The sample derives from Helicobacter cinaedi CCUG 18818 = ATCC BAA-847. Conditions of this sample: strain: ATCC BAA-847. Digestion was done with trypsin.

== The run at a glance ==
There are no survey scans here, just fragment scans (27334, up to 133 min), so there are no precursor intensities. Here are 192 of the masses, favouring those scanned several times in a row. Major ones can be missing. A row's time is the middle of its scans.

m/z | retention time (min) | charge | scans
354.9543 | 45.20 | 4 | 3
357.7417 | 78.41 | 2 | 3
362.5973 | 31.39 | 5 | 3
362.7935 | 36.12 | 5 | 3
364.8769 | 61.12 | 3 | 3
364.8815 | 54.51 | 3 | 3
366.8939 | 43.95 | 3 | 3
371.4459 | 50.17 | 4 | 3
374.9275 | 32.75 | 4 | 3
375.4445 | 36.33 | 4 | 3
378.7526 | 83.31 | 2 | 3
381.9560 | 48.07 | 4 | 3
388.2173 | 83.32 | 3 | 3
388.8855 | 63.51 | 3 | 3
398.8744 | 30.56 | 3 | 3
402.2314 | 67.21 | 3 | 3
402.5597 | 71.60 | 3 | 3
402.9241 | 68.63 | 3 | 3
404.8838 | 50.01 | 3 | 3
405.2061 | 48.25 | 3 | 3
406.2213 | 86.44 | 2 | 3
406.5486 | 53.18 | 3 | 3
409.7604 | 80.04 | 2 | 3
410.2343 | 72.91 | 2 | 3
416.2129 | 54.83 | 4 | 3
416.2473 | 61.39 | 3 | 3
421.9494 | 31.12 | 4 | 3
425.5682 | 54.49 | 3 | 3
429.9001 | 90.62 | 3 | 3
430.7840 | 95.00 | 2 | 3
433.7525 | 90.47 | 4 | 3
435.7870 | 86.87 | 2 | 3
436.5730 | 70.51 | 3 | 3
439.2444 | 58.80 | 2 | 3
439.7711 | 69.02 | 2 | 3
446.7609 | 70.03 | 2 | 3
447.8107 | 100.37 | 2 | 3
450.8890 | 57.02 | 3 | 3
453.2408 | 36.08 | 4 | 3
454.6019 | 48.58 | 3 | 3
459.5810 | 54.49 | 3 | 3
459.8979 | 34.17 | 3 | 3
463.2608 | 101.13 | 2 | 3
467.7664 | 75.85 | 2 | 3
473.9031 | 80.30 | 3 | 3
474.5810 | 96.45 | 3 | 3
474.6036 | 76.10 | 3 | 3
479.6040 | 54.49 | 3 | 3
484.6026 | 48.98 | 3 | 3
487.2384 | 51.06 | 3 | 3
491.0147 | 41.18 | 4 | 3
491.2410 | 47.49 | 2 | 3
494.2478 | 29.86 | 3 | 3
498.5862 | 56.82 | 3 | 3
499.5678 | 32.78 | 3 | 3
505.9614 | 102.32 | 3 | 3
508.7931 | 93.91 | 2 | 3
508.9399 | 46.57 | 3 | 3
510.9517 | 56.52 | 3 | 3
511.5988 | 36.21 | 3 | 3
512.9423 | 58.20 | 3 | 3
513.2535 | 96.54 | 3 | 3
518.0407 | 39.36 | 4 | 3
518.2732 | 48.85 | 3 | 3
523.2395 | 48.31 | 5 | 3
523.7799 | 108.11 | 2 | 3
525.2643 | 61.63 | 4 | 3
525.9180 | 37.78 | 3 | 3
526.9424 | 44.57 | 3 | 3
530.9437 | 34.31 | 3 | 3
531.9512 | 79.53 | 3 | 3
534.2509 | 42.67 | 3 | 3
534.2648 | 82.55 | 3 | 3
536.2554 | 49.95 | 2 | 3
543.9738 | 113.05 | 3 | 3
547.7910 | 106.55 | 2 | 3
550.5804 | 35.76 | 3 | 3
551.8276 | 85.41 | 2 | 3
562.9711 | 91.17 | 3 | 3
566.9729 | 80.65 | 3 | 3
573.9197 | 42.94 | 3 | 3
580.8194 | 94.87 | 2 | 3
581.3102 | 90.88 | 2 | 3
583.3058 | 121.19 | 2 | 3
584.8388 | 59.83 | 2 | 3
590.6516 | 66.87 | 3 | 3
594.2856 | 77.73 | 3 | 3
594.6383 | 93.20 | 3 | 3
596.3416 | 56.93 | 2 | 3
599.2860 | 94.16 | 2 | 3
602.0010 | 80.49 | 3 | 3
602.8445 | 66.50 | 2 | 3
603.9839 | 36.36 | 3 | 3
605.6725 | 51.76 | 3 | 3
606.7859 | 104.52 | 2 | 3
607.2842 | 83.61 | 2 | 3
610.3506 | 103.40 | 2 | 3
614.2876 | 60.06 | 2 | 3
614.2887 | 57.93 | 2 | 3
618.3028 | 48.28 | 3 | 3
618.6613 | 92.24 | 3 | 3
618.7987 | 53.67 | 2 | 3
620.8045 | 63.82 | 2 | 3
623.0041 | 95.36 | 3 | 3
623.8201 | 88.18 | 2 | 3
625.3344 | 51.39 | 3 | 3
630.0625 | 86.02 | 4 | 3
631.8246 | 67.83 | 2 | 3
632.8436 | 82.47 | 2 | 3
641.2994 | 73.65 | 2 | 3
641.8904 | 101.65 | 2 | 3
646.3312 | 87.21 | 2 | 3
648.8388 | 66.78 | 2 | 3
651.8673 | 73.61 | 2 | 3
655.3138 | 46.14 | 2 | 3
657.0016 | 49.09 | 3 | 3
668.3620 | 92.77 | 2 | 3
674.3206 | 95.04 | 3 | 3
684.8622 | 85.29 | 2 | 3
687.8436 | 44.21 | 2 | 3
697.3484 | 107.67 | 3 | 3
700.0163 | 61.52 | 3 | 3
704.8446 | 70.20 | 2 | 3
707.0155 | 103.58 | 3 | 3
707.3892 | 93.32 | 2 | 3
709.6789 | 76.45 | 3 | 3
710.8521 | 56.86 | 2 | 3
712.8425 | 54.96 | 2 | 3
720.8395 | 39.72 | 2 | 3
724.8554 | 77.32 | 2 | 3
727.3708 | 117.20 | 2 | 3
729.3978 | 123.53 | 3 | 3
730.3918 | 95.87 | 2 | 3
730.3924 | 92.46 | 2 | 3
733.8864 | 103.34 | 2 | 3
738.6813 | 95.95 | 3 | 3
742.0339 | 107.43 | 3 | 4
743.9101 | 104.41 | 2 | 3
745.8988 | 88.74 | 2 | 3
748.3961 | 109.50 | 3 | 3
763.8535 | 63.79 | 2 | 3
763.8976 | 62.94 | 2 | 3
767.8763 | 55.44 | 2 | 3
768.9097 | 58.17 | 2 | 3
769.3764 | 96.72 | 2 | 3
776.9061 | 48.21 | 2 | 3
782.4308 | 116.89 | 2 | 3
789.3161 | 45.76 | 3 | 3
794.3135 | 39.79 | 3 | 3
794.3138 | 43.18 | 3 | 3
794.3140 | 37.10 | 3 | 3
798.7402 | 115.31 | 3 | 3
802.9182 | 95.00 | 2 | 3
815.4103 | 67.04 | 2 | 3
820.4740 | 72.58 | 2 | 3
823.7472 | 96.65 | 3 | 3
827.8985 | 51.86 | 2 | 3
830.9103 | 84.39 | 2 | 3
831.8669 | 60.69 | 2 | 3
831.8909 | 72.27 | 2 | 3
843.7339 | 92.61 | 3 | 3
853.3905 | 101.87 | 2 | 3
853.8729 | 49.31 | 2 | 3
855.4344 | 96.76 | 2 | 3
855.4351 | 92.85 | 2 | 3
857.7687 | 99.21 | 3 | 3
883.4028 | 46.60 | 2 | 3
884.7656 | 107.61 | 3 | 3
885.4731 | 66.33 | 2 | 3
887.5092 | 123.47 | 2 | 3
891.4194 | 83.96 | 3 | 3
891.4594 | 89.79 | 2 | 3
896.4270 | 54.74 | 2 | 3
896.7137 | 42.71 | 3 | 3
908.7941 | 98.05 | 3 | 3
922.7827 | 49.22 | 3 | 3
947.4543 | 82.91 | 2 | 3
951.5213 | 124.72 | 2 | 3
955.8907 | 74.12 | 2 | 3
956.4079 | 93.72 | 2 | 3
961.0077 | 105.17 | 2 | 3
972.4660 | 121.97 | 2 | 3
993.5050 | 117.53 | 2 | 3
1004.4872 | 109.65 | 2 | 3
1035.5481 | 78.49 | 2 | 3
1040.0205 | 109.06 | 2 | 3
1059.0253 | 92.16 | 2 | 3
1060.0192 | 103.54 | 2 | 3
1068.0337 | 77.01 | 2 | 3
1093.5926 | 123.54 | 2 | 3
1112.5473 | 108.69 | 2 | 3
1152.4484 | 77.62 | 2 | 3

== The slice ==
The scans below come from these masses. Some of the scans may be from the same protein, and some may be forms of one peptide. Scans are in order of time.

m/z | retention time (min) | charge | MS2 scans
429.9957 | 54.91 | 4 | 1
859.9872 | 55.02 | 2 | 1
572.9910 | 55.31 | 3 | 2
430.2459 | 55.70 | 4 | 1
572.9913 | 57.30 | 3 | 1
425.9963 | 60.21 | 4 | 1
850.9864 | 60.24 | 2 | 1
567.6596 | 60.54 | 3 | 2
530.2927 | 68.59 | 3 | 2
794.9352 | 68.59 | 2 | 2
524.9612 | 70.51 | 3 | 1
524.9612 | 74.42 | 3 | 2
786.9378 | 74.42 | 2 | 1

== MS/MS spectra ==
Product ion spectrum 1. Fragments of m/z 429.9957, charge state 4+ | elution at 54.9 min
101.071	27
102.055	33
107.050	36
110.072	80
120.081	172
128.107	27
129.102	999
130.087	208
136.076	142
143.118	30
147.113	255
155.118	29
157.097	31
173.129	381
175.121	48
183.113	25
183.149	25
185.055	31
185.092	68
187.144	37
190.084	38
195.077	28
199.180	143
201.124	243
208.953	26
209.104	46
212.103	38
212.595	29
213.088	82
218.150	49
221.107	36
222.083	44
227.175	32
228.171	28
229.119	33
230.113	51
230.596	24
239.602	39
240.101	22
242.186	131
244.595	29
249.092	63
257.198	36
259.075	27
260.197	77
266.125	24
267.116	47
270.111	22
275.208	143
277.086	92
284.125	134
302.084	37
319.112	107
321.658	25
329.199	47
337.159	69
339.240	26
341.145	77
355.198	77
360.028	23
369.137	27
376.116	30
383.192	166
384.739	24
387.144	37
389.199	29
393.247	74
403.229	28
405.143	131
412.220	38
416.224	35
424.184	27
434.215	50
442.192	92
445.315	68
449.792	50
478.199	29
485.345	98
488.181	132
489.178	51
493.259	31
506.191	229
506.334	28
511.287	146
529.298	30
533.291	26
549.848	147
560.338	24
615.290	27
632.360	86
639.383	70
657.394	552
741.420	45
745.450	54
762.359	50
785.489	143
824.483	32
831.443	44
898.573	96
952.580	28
Sequence: M(ox)EQTLSIIKPDAVKK (0.99)
Protein: Nucleoside diphosphate kinase (ndk, A0AAI8MPC8)
Assignments: 101.071: imm. Q | 102.055: imm. E | 129.102: y1-H2O | 130.087: y1-NH3 | 147.113: y1 | 213.088: b2-CH4SO | 249.092: a2 | 257.198: y2-H2O | 259.075: b2-H2O | 275.208: y2 | 277.086: b2 | 284.125: int. PDA | 329.199: y6++ | 339.240: int. IKP | 341.145: b3-CH4SO | 383.192: int. PDAV | 384.739: y7-NH3++ | 393.247: y7++ | 405.143: b3 | 412.220: int. KPDA | 442.192: b4-CH4SO | 445.315: y4 | 449.792: y8++ | 478.199: a4 | 488.181: b4-H2O | 506.191: b4 | 506.334: y9++ | 511.287: int. PDAVK | 549.848: y10++ | 560.338: y5 | 639.383: y6-H2O | 657.394: y6 | 785.489: y7 | 898.573: y8

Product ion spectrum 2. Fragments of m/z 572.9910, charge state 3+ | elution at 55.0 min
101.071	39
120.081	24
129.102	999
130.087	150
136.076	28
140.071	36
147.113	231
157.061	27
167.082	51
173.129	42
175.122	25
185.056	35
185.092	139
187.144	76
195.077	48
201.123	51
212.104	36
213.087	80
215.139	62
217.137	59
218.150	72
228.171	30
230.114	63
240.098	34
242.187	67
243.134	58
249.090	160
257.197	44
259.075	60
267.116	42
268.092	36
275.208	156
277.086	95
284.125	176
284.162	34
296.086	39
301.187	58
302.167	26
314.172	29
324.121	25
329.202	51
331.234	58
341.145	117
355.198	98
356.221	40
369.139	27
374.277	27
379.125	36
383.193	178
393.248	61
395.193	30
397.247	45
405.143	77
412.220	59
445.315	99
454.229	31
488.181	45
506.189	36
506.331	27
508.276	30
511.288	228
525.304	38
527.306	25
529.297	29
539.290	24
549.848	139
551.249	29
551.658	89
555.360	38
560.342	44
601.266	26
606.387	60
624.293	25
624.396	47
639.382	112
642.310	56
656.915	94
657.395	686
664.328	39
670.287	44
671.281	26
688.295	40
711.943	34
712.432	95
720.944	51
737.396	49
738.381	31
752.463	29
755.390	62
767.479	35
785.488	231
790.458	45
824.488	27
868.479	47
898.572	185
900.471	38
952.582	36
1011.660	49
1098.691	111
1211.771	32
The same neutral mass as scan 1, in a different charge state and at about the same time. Recurring here: scan 1's y5, y6, y6++, y7, y7++, y8, y9++ and y10++.
Sequence: M(ox)EQTLSIIKPDAVKK (0.99)
Protein: Nucleoside diphosphate kinase (ndk, A0AAI8MPC8)
Assignments: 101.071: imm. Q | 129.102: y1-H2O | 130.087: y1-NH3 | 147.113: y1 | 173.129: int. LS-CO | 187.144: int. TL-CO | 201.123: int. LS | 212.104: int. QT-H2O | 213.087: b2-CH4SO | 215.139: int. TL | 228.171: int. VK | 230.114: int. QT | 242.187: int. IK | 249.090: a2 | 257.197: y2-H2O | 259.075: b2-H2O | 275.208: y2 | 277.086: b2 | 284.125: int. PDA | 329.202: y6++ | 341.145: b3-CH4SO | 374.277: y3 | 383.193: int. PDAV | 393.248: y7++ | 405.143: b3 | 412.220: int. KPDA | 445.315: y4 | 488.181: b4-H2O | 506.189: b4 | 506.331: y9++ | 511.288: int. PDAVK | 549.848: y10++ | 551.658: parent-CH4SO+++ | 560.342: y5 | 601.266: b5-H2O | 606.387: y11++ | 639.382: y6-H2O | 642.310: b6-CH4SO | 656.915: y12++ | 657.395: y6 | 688.295: b6-H2O | 711.943: y13-H2O++ | 712.432: y13-NH3++ | 720.944: y13++ | 755.390: b7-CH4SO | 767.479: y7-H2O | 785.488: y7 | 868.479: b8-CH4SO | 898.572: y8 | 1011.660: y9 | 1098.691: y10 | 1211.771: y11

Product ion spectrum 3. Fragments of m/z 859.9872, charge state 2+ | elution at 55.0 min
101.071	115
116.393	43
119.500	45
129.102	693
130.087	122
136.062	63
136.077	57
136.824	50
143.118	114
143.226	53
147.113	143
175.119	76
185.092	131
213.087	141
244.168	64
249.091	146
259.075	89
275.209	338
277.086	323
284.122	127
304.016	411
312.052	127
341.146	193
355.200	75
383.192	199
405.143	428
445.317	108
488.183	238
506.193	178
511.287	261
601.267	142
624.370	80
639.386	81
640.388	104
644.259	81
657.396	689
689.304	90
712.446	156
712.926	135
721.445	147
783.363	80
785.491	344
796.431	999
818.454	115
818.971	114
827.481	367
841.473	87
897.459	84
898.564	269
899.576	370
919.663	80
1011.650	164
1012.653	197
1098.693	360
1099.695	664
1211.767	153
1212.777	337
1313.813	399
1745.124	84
Sequence: M(ox)EQTLSIIKPDAVKK via the M+2 peak (0.99)
Protein: Nucleoside diphosphate kinase (ndk, A0AAI8MPC8)
Assignments: 101.071: imm. Q | 129.102: y1-H2O | 130.087: y1-NH3 | 147.113: y1 | 213.087: b2-CH4SO | 249.091: a2 | 259.075: b2-H2O | 275.209: y2 | 277.086: b2 | 284.122: int. PDA | 341.146: b3-CH4SO | 383.192: int. PDAV | 405.143: b3 | 445.317: y4 | 488.183: b4-H2O | 506.193: b4 | 511.287: int. PDAVK | 601.267: b5-H2O | 639.386: y6-H2O | 640.388: y6-H2O M+1 | 657.396: y6 | 785.491: y7 | 898.564: y8 | 1011.650: y9 | 1012.653: y9 M+1 | 1098.693: y10 | 1099.695: y10 M+1 | 1211.767: y11 | 1212.777: y11 M+1

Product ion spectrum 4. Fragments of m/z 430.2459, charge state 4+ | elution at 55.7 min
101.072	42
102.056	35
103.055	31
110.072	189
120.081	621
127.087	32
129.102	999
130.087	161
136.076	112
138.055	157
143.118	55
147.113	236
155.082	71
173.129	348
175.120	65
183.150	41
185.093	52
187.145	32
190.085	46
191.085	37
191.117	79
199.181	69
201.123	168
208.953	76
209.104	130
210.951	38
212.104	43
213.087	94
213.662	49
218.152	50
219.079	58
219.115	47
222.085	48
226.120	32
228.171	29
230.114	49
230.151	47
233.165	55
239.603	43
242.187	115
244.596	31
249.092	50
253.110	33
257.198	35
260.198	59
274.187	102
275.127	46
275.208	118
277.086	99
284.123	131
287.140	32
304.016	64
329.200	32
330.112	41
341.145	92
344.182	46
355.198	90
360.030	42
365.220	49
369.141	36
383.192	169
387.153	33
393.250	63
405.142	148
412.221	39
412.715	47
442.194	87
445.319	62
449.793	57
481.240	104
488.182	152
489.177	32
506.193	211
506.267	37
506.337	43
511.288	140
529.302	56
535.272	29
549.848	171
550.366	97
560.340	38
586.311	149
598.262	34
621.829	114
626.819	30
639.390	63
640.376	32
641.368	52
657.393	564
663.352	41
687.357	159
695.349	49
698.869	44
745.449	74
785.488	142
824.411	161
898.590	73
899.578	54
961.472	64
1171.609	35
Sequence: M(ox)EQTLSIIKPDAVKK via the M+1 peak (0.99)
Protein: Nucleoside diphosphate kinase (ndk, A0AAI8MPC8)
Assignments: 101.072: imm. Q | 102.056: imm. E | 129.102: y1-H2O | 130.087: y1-NH3 | 147.113: y1 | 213.087: b2-CH4SO | 249.092: a2 | 257.198: y2-H2O | 275.208: y2 | 277.086: b2 | 284.123: int. PDA | 329.200: y6++ | 341.145: b3-CH4SO | 383.192: int. PDAV | 393.250: y7++ | 405.142: b3 | 412.221: int. KPDA | 442.194: b4-CH4SO | 445.319: y4 | 449.793: y8++ | 488.182: b4-H2O | 506.193: b4 | 506.337: y9++ | 511.288: int. PDAVK | 549.848: y10++ | 560.340: y5 | 639.390: y6-H2O | 640.376: y6-NH3 | 657.393: y6 | 663.352: b12-H2O++ | 785.488: y7

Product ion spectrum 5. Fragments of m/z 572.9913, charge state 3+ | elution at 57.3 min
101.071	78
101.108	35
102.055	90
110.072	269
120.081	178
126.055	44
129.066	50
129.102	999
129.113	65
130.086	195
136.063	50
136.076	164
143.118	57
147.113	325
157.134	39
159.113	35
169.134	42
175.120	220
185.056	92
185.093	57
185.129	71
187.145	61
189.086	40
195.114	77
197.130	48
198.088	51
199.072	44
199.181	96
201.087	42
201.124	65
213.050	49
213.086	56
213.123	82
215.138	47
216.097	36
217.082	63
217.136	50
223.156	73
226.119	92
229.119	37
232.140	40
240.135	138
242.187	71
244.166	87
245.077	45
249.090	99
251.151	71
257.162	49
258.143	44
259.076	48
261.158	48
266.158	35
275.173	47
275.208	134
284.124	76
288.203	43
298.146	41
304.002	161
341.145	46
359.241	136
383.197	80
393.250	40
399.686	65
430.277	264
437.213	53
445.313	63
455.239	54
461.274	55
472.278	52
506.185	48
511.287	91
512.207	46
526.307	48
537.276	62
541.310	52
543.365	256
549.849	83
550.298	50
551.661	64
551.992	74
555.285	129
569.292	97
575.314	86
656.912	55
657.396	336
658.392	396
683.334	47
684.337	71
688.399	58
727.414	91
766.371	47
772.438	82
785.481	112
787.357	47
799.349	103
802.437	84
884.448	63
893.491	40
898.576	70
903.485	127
The same precursor as scan 2, but 2 min later. Recurring here: that scan's y2, y4, y6, y7, y7++, y8, y10++ and y12++.
Sequence: M(ox)EQTLSIIKPDAVKK (0.99)
Protein: Nucleoside diphosphate kinase (ndk, A0AAI8MPC8)
Assignments: 101.071: imm. Q | 101.108: imm. K | 102.055: imm. E | 129.102: y1-H2O | 130.086: y1-NH3 | 147.113: y1 | 213.086: b2-CH4SO | 223.156: y4++ | 249.090: a2 | 259.076: b2-H2O | 275.208: y2 | 341.145: b3-CH4SO | 393.250: y7++ | 445.313: y4 | 506.185: b4 | 549.849: y10++ | 551.661: parent-CH4SO+++ | 551.992: parent-CH4SO+++ M+1 | 656.912: y12++ | 657.396: y6 | 785.481: y7 | 898.576: y8
Further peaks fit a co-eluting peptide: QSEKIDDENDLAAIR (3+, m/z 572.95): 175.120: y1 | 216.097: b2 | 288.203: y2 | 359.241: y3 | 430.277: y4 | 543.365: y5 | 658.392: y6

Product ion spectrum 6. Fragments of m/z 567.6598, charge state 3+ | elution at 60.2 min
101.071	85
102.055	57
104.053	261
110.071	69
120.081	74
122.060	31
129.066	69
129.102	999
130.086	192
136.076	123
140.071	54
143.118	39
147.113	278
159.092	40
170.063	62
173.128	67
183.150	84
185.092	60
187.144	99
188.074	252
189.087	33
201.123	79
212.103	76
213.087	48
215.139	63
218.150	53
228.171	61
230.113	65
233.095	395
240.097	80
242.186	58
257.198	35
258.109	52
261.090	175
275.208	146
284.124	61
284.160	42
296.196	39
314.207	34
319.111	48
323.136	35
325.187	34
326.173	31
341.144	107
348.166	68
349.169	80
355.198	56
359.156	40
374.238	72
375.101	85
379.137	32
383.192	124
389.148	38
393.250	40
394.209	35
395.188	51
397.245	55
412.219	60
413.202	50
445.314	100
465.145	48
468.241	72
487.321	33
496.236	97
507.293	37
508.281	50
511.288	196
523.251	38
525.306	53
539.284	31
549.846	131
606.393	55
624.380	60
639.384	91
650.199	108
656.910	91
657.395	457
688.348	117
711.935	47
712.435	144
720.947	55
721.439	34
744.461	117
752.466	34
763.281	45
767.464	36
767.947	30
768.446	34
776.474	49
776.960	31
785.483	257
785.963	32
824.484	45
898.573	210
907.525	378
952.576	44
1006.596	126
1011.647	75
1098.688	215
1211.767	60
Compared with scan 2, the neutral mass is about 15.99 Da lighter. Recurring here: scan 2's y8, y9, y10, y10++, y11, y11++, y12++ and y13++. Moved by the same mass: that scan's b2 to 261.090, b3 to 389.148.
Sequence: MEQTLSIIKPDAVKK (0.99)
Protein: Nucleoside diphosphate kinase (ndk, A0AAI8MPC8)
Assignments: 101.071: imm. Q | 102.055: imm. E | 104.053: imm. M | 129.102: y1-H2O | 130.086: y1-NH3 | 147.113: y1 | 233.095: a2 | 257.198: y2-H2O | 261.090: b2 | 275.208: y2 | 284.124: int. PDA | 296.196: int. LSI-H2O | 314.207: int. LSI | 341.144: int. EQT-H2O | 359.156: int. EQT | 383.192: int. PDAV | 389.148: b3 | 393.250: y7++ | 412.219: int. KPDA | 445.314: y4 | 511.288: int. PDAVK | 549.846: y10++ | 606.393: y11++ | 639.384: y6-H2O | 656.910: y12++ | 657.395: y6 | 711.935: y13-H2O++ | 712.435: y13-NH3++ | 720.947: y13++ | 767.464: y7-H2O | 768.446: y7-NH3 | 776.474: y14-H2O++ | 776.960: y14-NH3++ | 785.483: y7 | 898.573: y8 | 1011.647: y9 | 1098.688: y10 | 1211.767: y11

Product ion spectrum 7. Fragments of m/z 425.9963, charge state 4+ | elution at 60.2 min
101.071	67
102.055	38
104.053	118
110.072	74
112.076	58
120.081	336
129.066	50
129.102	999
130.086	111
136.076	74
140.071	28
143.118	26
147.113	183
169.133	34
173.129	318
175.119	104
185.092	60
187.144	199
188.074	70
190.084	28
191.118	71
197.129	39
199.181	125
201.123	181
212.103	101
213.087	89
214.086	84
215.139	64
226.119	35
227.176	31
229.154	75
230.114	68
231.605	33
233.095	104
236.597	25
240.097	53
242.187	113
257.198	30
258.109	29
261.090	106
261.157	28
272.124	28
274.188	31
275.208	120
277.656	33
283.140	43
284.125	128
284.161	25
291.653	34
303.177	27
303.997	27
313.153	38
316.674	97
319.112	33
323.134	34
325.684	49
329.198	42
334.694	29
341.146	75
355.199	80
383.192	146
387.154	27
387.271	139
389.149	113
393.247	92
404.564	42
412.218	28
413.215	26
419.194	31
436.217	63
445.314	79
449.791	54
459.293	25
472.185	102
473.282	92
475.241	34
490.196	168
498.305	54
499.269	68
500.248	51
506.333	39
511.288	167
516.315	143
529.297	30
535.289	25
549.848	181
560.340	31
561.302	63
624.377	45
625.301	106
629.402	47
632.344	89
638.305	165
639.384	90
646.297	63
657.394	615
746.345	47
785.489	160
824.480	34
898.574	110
The same neutral mass as scan 6, at another charge and at about the same time. Shared peaks include scan 6's y1, y2, y4, y6, y7, y7++, y8 and y10++.
Sequence: MEQTLSIIKPDAVKK (0.99)
Protein: Nucleoside diphosphate kinase (ndk, A0AAI8MPC8)
Assignments: 101.071: imm. Q | 102.055: imm. E | 104.053: imm. M | 129.102: y1-H2O | 130.086: y1-NH3 | 147.113: y1 | 233.095: a2 | 257.198: y2-H2O | 261.090: b2 | 275.208: y2 | 284.125: int. PDA | 329.198: y6++ | 383.192: int. PDAV | 389.149: b3 | 393.247: y7++ | 412.218: int. KPDA | 445.314: y4 | 449.791: y8++ | 472.185: b4-H2O | 490.196: b4 | 506.333: y9++ | 511.288: int. PDAVK | 549.848: y10++ | 560.340: y5 | 639.384: y6-H2O | 657.394: y6 | 785.489: y7 | 898.574: y8

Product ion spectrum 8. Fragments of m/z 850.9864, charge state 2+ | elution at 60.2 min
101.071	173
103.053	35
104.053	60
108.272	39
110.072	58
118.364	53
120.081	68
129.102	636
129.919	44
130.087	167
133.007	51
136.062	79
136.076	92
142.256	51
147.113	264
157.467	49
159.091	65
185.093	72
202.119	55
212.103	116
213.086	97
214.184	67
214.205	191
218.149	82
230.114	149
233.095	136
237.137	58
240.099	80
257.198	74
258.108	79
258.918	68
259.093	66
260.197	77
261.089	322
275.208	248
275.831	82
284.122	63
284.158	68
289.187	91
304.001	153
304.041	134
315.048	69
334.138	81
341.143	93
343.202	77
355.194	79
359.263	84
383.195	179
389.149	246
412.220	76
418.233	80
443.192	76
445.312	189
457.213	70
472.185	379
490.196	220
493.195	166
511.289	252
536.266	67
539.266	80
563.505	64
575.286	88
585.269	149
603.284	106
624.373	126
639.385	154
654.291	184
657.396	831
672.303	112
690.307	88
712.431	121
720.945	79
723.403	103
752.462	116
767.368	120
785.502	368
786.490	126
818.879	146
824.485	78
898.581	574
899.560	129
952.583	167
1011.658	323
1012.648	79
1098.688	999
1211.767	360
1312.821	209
Same neutral mass as scan 6, in a different charge state and at about the same time. The peaks in common include that scan's y2, y4, y6, y8, y9, y10, y11 and y13++.
Sequence: MEQTLSIIKPDAVKK (0.99)
Protein: Nucleoside diphosphate kinase (ndk, A0AAI8MPC8)
Assignments: 101.071: imm. Q | 104.053: imm. M | 129.102: y1-H2O | 130.087: y1-NH3 | 147.113: y1 | 185.093: int. PD-CO | 202.119: int. QT-CO | 212.103: int. QT-H2O | 213.086: int. PD | 230.114: int. QT | 233.095: a2 | 240.099: int. EQ-H2O | 257.198: y2-H2O | 258.108: int. EQ | 261.089: b2 | 275.208: y2 | 284.122: int. PDA | 383.195: int. PDAV | 389.149: b3 | 412.220: int. KPDA | 445.312: y4 | 472.185: b4-H2O | 490.196: b4 | 511.289: int. PDAVK | 575.286: a5 | 585.269: b5-H2O | 603.284: b5 | 639.385: y6-H2O | 657.396: y6 | 672.303: b6-H2O | 690.307: b6 | 712.431: y13-NH3++ | 720.945: y13++ | 785.502: y7 | 898.581: y8 | 1011.658: y9 | 1098.688: y10 | 1211.767: y11 | 1312.821: y12

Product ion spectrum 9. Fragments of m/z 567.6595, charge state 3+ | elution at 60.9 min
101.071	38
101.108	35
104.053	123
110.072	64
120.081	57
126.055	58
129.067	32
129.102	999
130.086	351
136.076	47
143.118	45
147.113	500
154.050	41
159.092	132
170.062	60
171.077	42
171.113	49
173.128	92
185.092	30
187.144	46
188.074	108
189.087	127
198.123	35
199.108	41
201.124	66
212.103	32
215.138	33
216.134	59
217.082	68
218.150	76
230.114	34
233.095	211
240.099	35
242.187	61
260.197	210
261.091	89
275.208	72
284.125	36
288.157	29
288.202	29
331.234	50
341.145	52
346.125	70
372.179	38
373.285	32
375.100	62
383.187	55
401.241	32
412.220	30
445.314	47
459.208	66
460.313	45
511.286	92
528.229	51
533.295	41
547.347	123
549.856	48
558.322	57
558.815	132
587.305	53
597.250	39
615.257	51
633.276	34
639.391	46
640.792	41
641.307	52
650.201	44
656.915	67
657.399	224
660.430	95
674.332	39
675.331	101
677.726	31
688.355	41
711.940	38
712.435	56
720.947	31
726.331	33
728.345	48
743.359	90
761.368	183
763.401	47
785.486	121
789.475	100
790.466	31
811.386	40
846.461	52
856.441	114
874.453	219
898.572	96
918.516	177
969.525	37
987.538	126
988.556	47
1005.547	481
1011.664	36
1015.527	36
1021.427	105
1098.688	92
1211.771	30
Same neutral mass as scan 7, at another charge. The peaks in common include that scan's b2, y1, y2, y4, y6, y7 and y8.
Sequence: MEQTLSIIKPDAVKK (0.99)
Protein: Nucleoside diphosphate kinase (ndk, A0AAI8MPC8)
Assignments: 101.071: imm. Q | 101.108: imm. K | 104.053: imm. M | 129.102: y1-H2O | 130.086: y1-NH3 | 147.113: y1 | 233.095: a2 | 261.091: b2 | 275.208: y2 | 284.125: int. PDA | 412.220: int. KPDA | 445.314: y4 | 511.286: int. PDAVK | 639.391: y6-H2O | 656.915: y12++ | 657.399: y6 | 711.940: y13-H2O++ | 712.435: y13-NH3++ | 720.947: y13++ | 785.486: y7 | 898.572: y8 | 1011.664: y9 | 1098.688: y10 | 1211.771: y11

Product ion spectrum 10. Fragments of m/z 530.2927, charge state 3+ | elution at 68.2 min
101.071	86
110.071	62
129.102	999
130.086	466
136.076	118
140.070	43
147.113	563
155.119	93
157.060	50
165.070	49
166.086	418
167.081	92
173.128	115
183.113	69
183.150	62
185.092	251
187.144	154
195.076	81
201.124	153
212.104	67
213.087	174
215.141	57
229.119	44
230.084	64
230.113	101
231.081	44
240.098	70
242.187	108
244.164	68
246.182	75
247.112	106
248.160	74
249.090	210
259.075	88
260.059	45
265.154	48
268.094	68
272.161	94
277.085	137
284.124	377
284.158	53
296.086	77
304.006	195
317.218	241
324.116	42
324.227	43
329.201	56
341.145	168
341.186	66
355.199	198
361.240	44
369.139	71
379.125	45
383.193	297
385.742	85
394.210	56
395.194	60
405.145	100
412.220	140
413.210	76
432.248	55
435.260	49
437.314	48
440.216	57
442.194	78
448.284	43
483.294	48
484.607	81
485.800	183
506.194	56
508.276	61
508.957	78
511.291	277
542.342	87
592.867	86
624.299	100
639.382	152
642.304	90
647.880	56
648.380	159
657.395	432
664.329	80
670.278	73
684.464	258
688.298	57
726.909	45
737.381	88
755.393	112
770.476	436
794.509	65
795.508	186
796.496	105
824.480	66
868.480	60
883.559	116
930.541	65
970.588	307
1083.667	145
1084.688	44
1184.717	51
Relative to scan 2, this peptide measures about 128.09 Da lighter. Shared peaks include that scan's b2, b3, b4 and y1. Shifted by that mass, divided by the ion's charge: that scan's y3 to 246.182 (y2 here), y4 to 317.218 (y3 here), y5 to 432.248 (y4 here), y6++ to 265.154 (y5++ here), y7 to 657.395 (y6 here).
Sequence: M(ox)EQTLSIIKPDAVK (0.99)
Protein: Nucleoside diphosphate kinase (ndk, A0AAI8MPC8)
Assignments: 101.071: imm. Q | 129.102: y1-H2O | 130.086: y1-NH3 | 147.113: y1 | 213.087: b2-CH4SO | 246.182: y2 | 249.090: a2 | 259.075: b2-H2O | 265.154: y5++ | 277.085: b2 | 284.124: int. PDA | 317.218: y3 | 329.201: y6++ | 341.145: b3-CH4SO | 383.193: int. PDAV | 385.742: y7++ | 405.145: b3 | 412.220: int. KPDA | 432.248: y4 | 442.194: b4-CH4SO | 485.800: y9++ | 506.194: b4 | 508.957: parent-CH4SO+++ | 511.291: y5-H2O | 542.342: y10++ | 592.867: y11++ | 639.382: y6-H2O | 647.880: y12-H2O++ | 648.380: y12-NH3++ | 657.395: y6 | 688.298: b6-H2O | 755.393: b7-CH4SO | 770.476: y7 | 868.480: b8-CH4SO | 883.559: y8 | 970.588: y9 | 1083.667: y10 | 1184.717: y11

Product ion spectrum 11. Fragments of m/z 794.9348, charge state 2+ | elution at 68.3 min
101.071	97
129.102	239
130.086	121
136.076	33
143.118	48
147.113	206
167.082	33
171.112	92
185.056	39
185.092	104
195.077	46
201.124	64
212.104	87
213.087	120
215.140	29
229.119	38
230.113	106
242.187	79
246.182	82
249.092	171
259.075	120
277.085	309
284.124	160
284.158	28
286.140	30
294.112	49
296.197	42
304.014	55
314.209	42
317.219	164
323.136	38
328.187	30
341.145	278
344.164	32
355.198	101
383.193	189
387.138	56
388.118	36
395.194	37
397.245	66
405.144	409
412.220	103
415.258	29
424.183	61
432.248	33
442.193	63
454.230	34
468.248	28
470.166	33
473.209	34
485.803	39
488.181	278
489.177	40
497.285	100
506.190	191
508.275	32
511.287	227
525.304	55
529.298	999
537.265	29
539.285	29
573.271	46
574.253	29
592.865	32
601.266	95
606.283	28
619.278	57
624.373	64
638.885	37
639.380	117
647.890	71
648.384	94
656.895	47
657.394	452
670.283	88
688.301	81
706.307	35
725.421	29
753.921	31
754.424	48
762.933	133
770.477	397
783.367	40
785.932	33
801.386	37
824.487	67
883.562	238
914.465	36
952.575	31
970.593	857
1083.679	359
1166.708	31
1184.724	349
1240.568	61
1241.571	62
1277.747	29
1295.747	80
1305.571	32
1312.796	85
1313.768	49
The same neutral mass as scan 10, in a different charge state and at about the same time. The peaks in common include scan 10's y6, y7, y8, y9, y9++, y10, y11 and y11++.
Sequence: M(ox)EQTLSIIKPDAVK (0.99)
Protein: Nucleoside diphosphate kinase (ndk, A0AAI8MPC8)
Assignments: 101.071: imm. Q | 129.102: y1-H2O | 130.086: y1-NH3 | 143.118: int. AV-CO | 147.113: y1 | 171.112: int. AV | 201.124: int. LS | 212.104: int. QT-H2O | 213.087: b2-CH4SO | 215.140: int. TL | 230.113: int. QT | 242.187: int. IK | 246.182: y2 | 249.092: a2 | 259.075: b2-H2O | 277.085: b2 | 284.124: int. PDA | 286.140: int. DAV | 296.197: int. LSI-H2O | 314.209: int. LSI | 317.219: y3 | 341.145: b3-CH4SO | 383.193: int. PDAV | 388.118: b3-NH3 | 405.144: b3 | 412.220: int. KPDA | 415.258: int. TLSI | 432.248: y4 | 442.193: b4-CH4SO | 485.803: y9++ | 488.181: b4-H2O | 506.190: b4 | 511.287: y5-H2O | 529.298: y5 | 592.865: y11++ | 601.266: b5-H2O | 619.278: b5 | 639.380: y6-H2O | 647.890: y12-H2O++ | 648.384: y12-NH3++ | 656.895: y12++ | 657.394: y6 | 688.301: b6-H2O | 706.307: b6 | 762.933: parent-CH4SO++ | 770.477: y7 | 785.932: parent-H2O++ | 801.386: b7-H2O | 883.562: y8 | 914.465: b8-H2O | 952.575: y9-H2O | 970.593: y9 | 1083.679: y10 | 1166.708: y11-H2O | 1184.724: y11 | 1295.747: y12-NH3 | 1312.796: y12

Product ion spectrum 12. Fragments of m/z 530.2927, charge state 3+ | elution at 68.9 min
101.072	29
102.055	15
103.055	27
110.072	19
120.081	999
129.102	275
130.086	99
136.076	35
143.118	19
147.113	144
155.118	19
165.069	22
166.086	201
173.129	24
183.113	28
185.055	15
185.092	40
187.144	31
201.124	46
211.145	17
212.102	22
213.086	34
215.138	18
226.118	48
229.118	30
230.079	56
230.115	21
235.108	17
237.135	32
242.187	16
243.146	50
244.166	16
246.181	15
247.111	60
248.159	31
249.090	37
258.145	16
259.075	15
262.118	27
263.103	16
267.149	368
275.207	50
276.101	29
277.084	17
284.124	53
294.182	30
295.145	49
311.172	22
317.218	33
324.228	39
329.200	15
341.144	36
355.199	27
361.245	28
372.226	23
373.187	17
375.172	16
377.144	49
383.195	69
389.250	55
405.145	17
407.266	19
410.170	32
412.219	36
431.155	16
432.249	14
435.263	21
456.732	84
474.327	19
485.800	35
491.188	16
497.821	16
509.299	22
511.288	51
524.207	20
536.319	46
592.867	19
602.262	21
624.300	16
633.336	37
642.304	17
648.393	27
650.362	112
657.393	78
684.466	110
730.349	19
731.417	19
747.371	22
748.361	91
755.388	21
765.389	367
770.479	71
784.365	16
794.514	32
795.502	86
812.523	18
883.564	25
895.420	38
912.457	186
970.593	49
Same precursor as scan 10. Recurring here: that scan's y4, y6, y6++, y7, y8, y9, y9++ and y11++.
Sequence: M(ox)EQTLSIIKPDAVK (0.90)
Protein: Nucleoside diphosphate kinase (ndk, A0AAI8MPC8)
Assignments: 101.072: imm. Q | 102.055: imm. E | 129.102: y1-H2O | 130.086: y1-NH3 | 147.113: y1 | 213.086: b2-CH4SO | 246.181: y2 | 249.090: a2 | 259.075: b2-H2O | 277.084: b2 | 317.218: y3 | 329.200: y6++ | 341.144: b3-CH4SO | 377.144: a3 | 405.145: b3 | 432.249: y4 | 485.800: y9++ | 511.288: y5-H2O | 592.867: y11++ | 657.393: y6 | 770.479: y7 | 883.564: y8 | 970.593: y9

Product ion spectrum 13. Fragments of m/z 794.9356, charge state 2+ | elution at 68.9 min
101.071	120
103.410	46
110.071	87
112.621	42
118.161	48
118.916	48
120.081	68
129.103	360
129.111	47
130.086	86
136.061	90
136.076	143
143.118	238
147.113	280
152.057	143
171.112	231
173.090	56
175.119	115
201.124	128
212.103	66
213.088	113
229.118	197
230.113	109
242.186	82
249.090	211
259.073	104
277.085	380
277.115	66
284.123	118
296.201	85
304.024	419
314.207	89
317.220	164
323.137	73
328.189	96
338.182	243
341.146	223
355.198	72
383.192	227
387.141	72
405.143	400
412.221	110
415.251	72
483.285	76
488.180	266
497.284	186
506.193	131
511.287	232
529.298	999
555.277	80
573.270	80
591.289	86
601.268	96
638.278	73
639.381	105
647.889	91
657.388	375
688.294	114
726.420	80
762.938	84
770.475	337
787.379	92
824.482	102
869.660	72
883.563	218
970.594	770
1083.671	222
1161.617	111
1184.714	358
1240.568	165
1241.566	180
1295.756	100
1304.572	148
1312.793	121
Same neutral mass as scan 10, at another charge. The peaks in common include scan 10's y1, y3, y6, y7, y8, y9, y10 and y11.
Sequence: M(ox)EQTLSIIKPDAVK (0.99)
Protein: Nucleoside diphosphate kinase (ndk, A0AAI8MPC8)
Assignments: 101.071: imm. Q | 129.103: y1-H2O | 130.086: y1-NH3 | 143.118: int. AV-CO | 147.113: y1 | 171.112: int. AV | 201.124: int. LS | 212.103: int. QT-H2O | 213.088: b2-CH4SO | 230.113: int. QT | 242.186: int. IK | 249.090: a2 | 259.073: b2-H2O | 277.085: b2 | 284.123: int. PDA | 314.207: int. LSI | 317.220: y3 | 341.146: b3-CH4SO | 383.192: int. PDAV | 387.141: b3-H2O | 405.143: b3 | 412.221: int. KPDA | 488.180: b4-H2O | 506.193: b4 | 511.287: y5-H2O | 529.298: y5 | 555.277: b5-CH4SO | 601.268: b5-H2O | 639.381: y6-H2O | 647.889: y12-H2O++ | 657.388: y6 | 688.294: b6-H2O | 762.938: parent-CH4SO++ | 770.475: y7 | 883.563: y8 | 970.594: y9 | 1083.671: y10 | 1184.714: y11 | 1295.756: y12-NH3 | 1312.793: y12

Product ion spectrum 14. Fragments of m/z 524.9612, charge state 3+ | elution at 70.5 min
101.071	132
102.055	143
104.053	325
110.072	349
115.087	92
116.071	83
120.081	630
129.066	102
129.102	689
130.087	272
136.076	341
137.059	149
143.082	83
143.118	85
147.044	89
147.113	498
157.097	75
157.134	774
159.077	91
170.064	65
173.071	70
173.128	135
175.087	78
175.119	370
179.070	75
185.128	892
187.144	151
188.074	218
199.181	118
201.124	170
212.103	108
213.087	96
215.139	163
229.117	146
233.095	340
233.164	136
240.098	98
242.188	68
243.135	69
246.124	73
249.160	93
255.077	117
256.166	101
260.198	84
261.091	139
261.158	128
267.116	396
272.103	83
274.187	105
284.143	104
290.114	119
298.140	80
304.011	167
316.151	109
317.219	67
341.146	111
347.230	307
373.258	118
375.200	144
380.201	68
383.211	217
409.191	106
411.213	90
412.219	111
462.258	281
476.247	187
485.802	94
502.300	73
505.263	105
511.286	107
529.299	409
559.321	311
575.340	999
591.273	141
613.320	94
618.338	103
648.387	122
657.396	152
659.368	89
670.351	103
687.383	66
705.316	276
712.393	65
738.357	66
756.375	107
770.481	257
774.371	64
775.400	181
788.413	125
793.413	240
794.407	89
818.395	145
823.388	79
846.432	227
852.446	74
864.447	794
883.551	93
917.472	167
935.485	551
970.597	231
Relative to scan 11, the neutral mass is about 15.99 Da lighter. Shared peaks include that scan's y1, y3, y5, y6, y7, y9 and y9++. Shifted by that mass: scan 11's b2 to 261.091.
Sequence: MEQTLSIIKPDAVK (0.99)
Protein: Nucleoside diphosphate kinase (ndk, A0AAI8MPC8)
Assignments: 101.071: imm. Q | 102.055: imm. E | 104.053: imm. M | 129.102: y1-H2O | 130.087: y1-NH3 | 147.113: y1 | 233.095: a2 | 261.091: b2 | 317.219: y3 | 485.802: y9++ | 511.286: y5-H2O | 529.299: y5 | 648.387: y12-NH3++ | 657.396: y6 | 770.481: y7 | 970.597: y9

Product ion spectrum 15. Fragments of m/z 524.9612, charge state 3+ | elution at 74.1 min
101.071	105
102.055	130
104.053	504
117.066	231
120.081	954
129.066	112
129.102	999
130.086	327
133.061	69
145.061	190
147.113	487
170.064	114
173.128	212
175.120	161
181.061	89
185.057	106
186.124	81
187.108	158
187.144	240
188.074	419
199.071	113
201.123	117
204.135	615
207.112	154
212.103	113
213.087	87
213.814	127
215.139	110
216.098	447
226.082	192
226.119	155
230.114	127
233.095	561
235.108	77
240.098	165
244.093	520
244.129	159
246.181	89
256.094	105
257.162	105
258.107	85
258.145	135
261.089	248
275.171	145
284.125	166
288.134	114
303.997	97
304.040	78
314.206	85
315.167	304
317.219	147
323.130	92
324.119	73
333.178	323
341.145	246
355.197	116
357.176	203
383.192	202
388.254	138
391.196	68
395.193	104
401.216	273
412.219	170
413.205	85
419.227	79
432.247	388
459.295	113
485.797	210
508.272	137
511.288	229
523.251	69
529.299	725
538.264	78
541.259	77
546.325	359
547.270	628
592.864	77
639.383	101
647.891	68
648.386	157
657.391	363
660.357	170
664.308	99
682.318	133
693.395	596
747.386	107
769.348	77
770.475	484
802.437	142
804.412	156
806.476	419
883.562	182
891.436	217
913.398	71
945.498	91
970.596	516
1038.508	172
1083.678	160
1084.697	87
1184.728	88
Same precursor as scan 14, but 4 min later. The peaks in common include scan 14's b2, y1, y3, y5, y6, y7, y9 and y9++.
Sequence: MEQTLSIIKPDAVK (0.99)
Protein: Nucleoside diphosphate kinase (ndk, A0AAI8MPC8)
Assignments: 101.071: imm. Q | 102.055: imm. E | 104.053: imm. M | 129.102: y1-H2O | 130.086: y1-NH3 | 147.113: y1 | 233.095: a2 | 246.181: y2 | 261.089: b2 | 284.125: int. PDA | 314.206: int. LSI | 317.219: y3 | 383.192: int. PDAV | 412.219: int. KPDA | 432.247: y4 | 485.797: y9++ | 511.288: y5-H2O | 529.299: y5 | 592.864: y11++ | 639.383: y6-H2O | 647.891: y12-H2O++ | 648.386: y12-NH3++ | 657.391: y6 | 770.475: y7 | 883.562: y8 | 970.596: y9 | 1083.678: y10 | 1184.728: y11
Further peaks fit a co-eluting peptide: GSFDKFSGSLDVEGK (3+, m/z 524.92): 145.061: b2 | 204.135: y2 | 333.178: y3 | 547.270: y5 | 660.357: y6 | 682.318: b6 | 747.386: y7 | 769.348: b7 | 804.412: y8 | 891.436: y9 | 1038.508: y10

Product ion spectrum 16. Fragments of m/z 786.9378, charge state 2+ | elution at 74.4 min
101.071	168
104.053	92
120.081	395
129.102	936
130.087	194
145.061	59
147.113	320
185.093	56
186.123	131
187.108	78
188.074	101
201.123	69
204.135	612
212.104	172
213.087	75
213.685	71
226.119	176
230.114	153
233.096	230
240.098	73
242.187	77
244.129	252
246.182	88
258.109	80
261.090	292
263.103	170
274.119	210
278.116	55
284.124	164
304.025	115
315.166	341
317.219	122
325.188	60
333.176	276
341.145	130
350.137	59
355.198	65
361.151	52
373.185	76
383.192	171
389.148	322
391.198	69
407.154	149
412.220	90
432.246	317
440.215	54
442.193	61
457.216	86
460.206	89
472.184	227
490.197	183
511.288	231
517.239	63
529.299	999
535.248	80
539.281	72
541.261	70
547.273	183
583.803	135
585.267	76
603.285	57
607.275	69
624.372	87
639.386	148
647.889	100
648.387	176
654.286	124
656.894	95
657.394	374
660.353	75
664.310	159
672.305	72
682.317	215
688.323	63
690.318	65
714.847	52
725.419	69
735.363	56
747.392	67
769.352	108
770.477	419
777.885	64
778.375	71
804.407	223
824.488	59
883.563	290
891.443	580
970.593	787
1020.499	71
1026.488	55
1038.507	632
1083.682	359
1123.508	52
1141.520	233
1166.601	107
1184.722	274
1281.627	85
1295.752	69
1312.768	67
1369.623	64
The same neutral mass as scan 14, at another charge, but 4 min later. Recurring here: scan 14's b2, y1, y3, y5, y6, y7 and y9.
Sequence: MEQTLSIIKPDAVK (0.99)
Protein: Nucleoside diphosphate kinase (ndk, A0AAI8MPC8)
Assignments: 101.071: imm. Q | 104.053: imm. M | 129.102: y1-H2O | 130.087: y1-NH3 | 147.113: y1 | 185.093: int. PD-CO | 201.123: int. LS | 212.104: int. QT-H2O | 213.087: int. PD | 230.114: int. QT | 233.096: a2 | 240.098: int. EQ-H2O | 242.187: int. IK | 246.182: y2 | 258.109: int. EQ | 261.090: b2 | 284.124: int. PDA | 317.219: y3 | 361.151: a3 | 383.192: int. PDAV | 389.148: b3 | 412.220: int. KPDA | 432.246: y4 | 472.184: b4-H2O | 490.197: b4 | 511.288: y5-H2O | 529.299: y5 | 585.267: b5-H2O | 603.285: b5 | 639.386: y6-H2O | 647.889: y12-H2O++ | 648.387: y12-NH3++ | 656.894: y12++ | 657.394: y6 | 672.305: b6-H2O | 690.318: b6 | 770.477: y7 | 883.563: y8 | 970.593: y9 | 1083.682: y10 | 1184.722: y11 | 1295.752: y12-NH3
Further peaks fit a co-eluting peptide: GSFDKFSGSLDVEGK (2+, m/z 786.88): 145.061: b2 | 204.135: y2 | 333.176: y3 | 407.154: b4 | 535.248: b5 | 547.273: y5 | 660.353: y6 | 682.317: b6 | 747.392: y7 | 769.352: b7 | 804.407: y8 | 891.443: y9 | 1026.488: b10 | 1038.507: y10 | 1141.520: b11 | 1166.601: y11 | 1281.627: y12 | 1369.623: b13

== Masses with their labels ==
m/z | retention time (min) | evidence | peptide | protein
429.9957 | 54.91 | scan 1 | M(ox)EQTLSIIKPDAVKK | ndk
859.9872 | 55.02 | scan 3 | M(ox)EQTLSIIKPDAVKK via the M+2 peak | ndk
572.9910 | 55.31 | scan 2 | M(ox)EQTLSIIKPDAVKK | ndk
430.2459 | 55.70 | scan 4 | M(ox)EQTLSIIKPDAVKK via the M+1 peak | ndk
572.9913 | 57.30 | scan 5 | M(ox)EQTLSIIKPDAVKK | ndk
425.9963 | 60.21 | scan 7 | MEQTLSIIKPDAVKK | ndk
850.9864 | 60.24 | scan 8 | MEQTLSIIKPDAVKK | ndk
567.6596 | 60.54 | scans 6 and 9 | MEQTLSIIKPDAVKK | ndk
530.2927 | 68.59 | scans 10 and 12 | M(ox)EQTLSIIKPDAVK | ndk
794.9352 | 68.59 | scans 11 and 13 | M(ox)EQTLSIIKPDAVK | ndk
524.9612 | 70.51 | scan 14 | MEQTLSIIKPDAVK | ndk
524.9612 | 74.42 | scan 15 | MEQTLSIIKPDAVK | ndk
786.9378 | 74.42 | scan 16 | MEQTLSIIKPDAVK | ndk

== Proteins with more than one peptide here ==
- Scans 1, 2, 3, 4, 5, 6, 7, 8, 9, 10, 11, 12, 13, 14, 15 and 16: 2 peptides of Nucleoside diphosphate kinase (ndk, A0AAI8MPC8). These scans cover residues 1-15 of its 137 residues.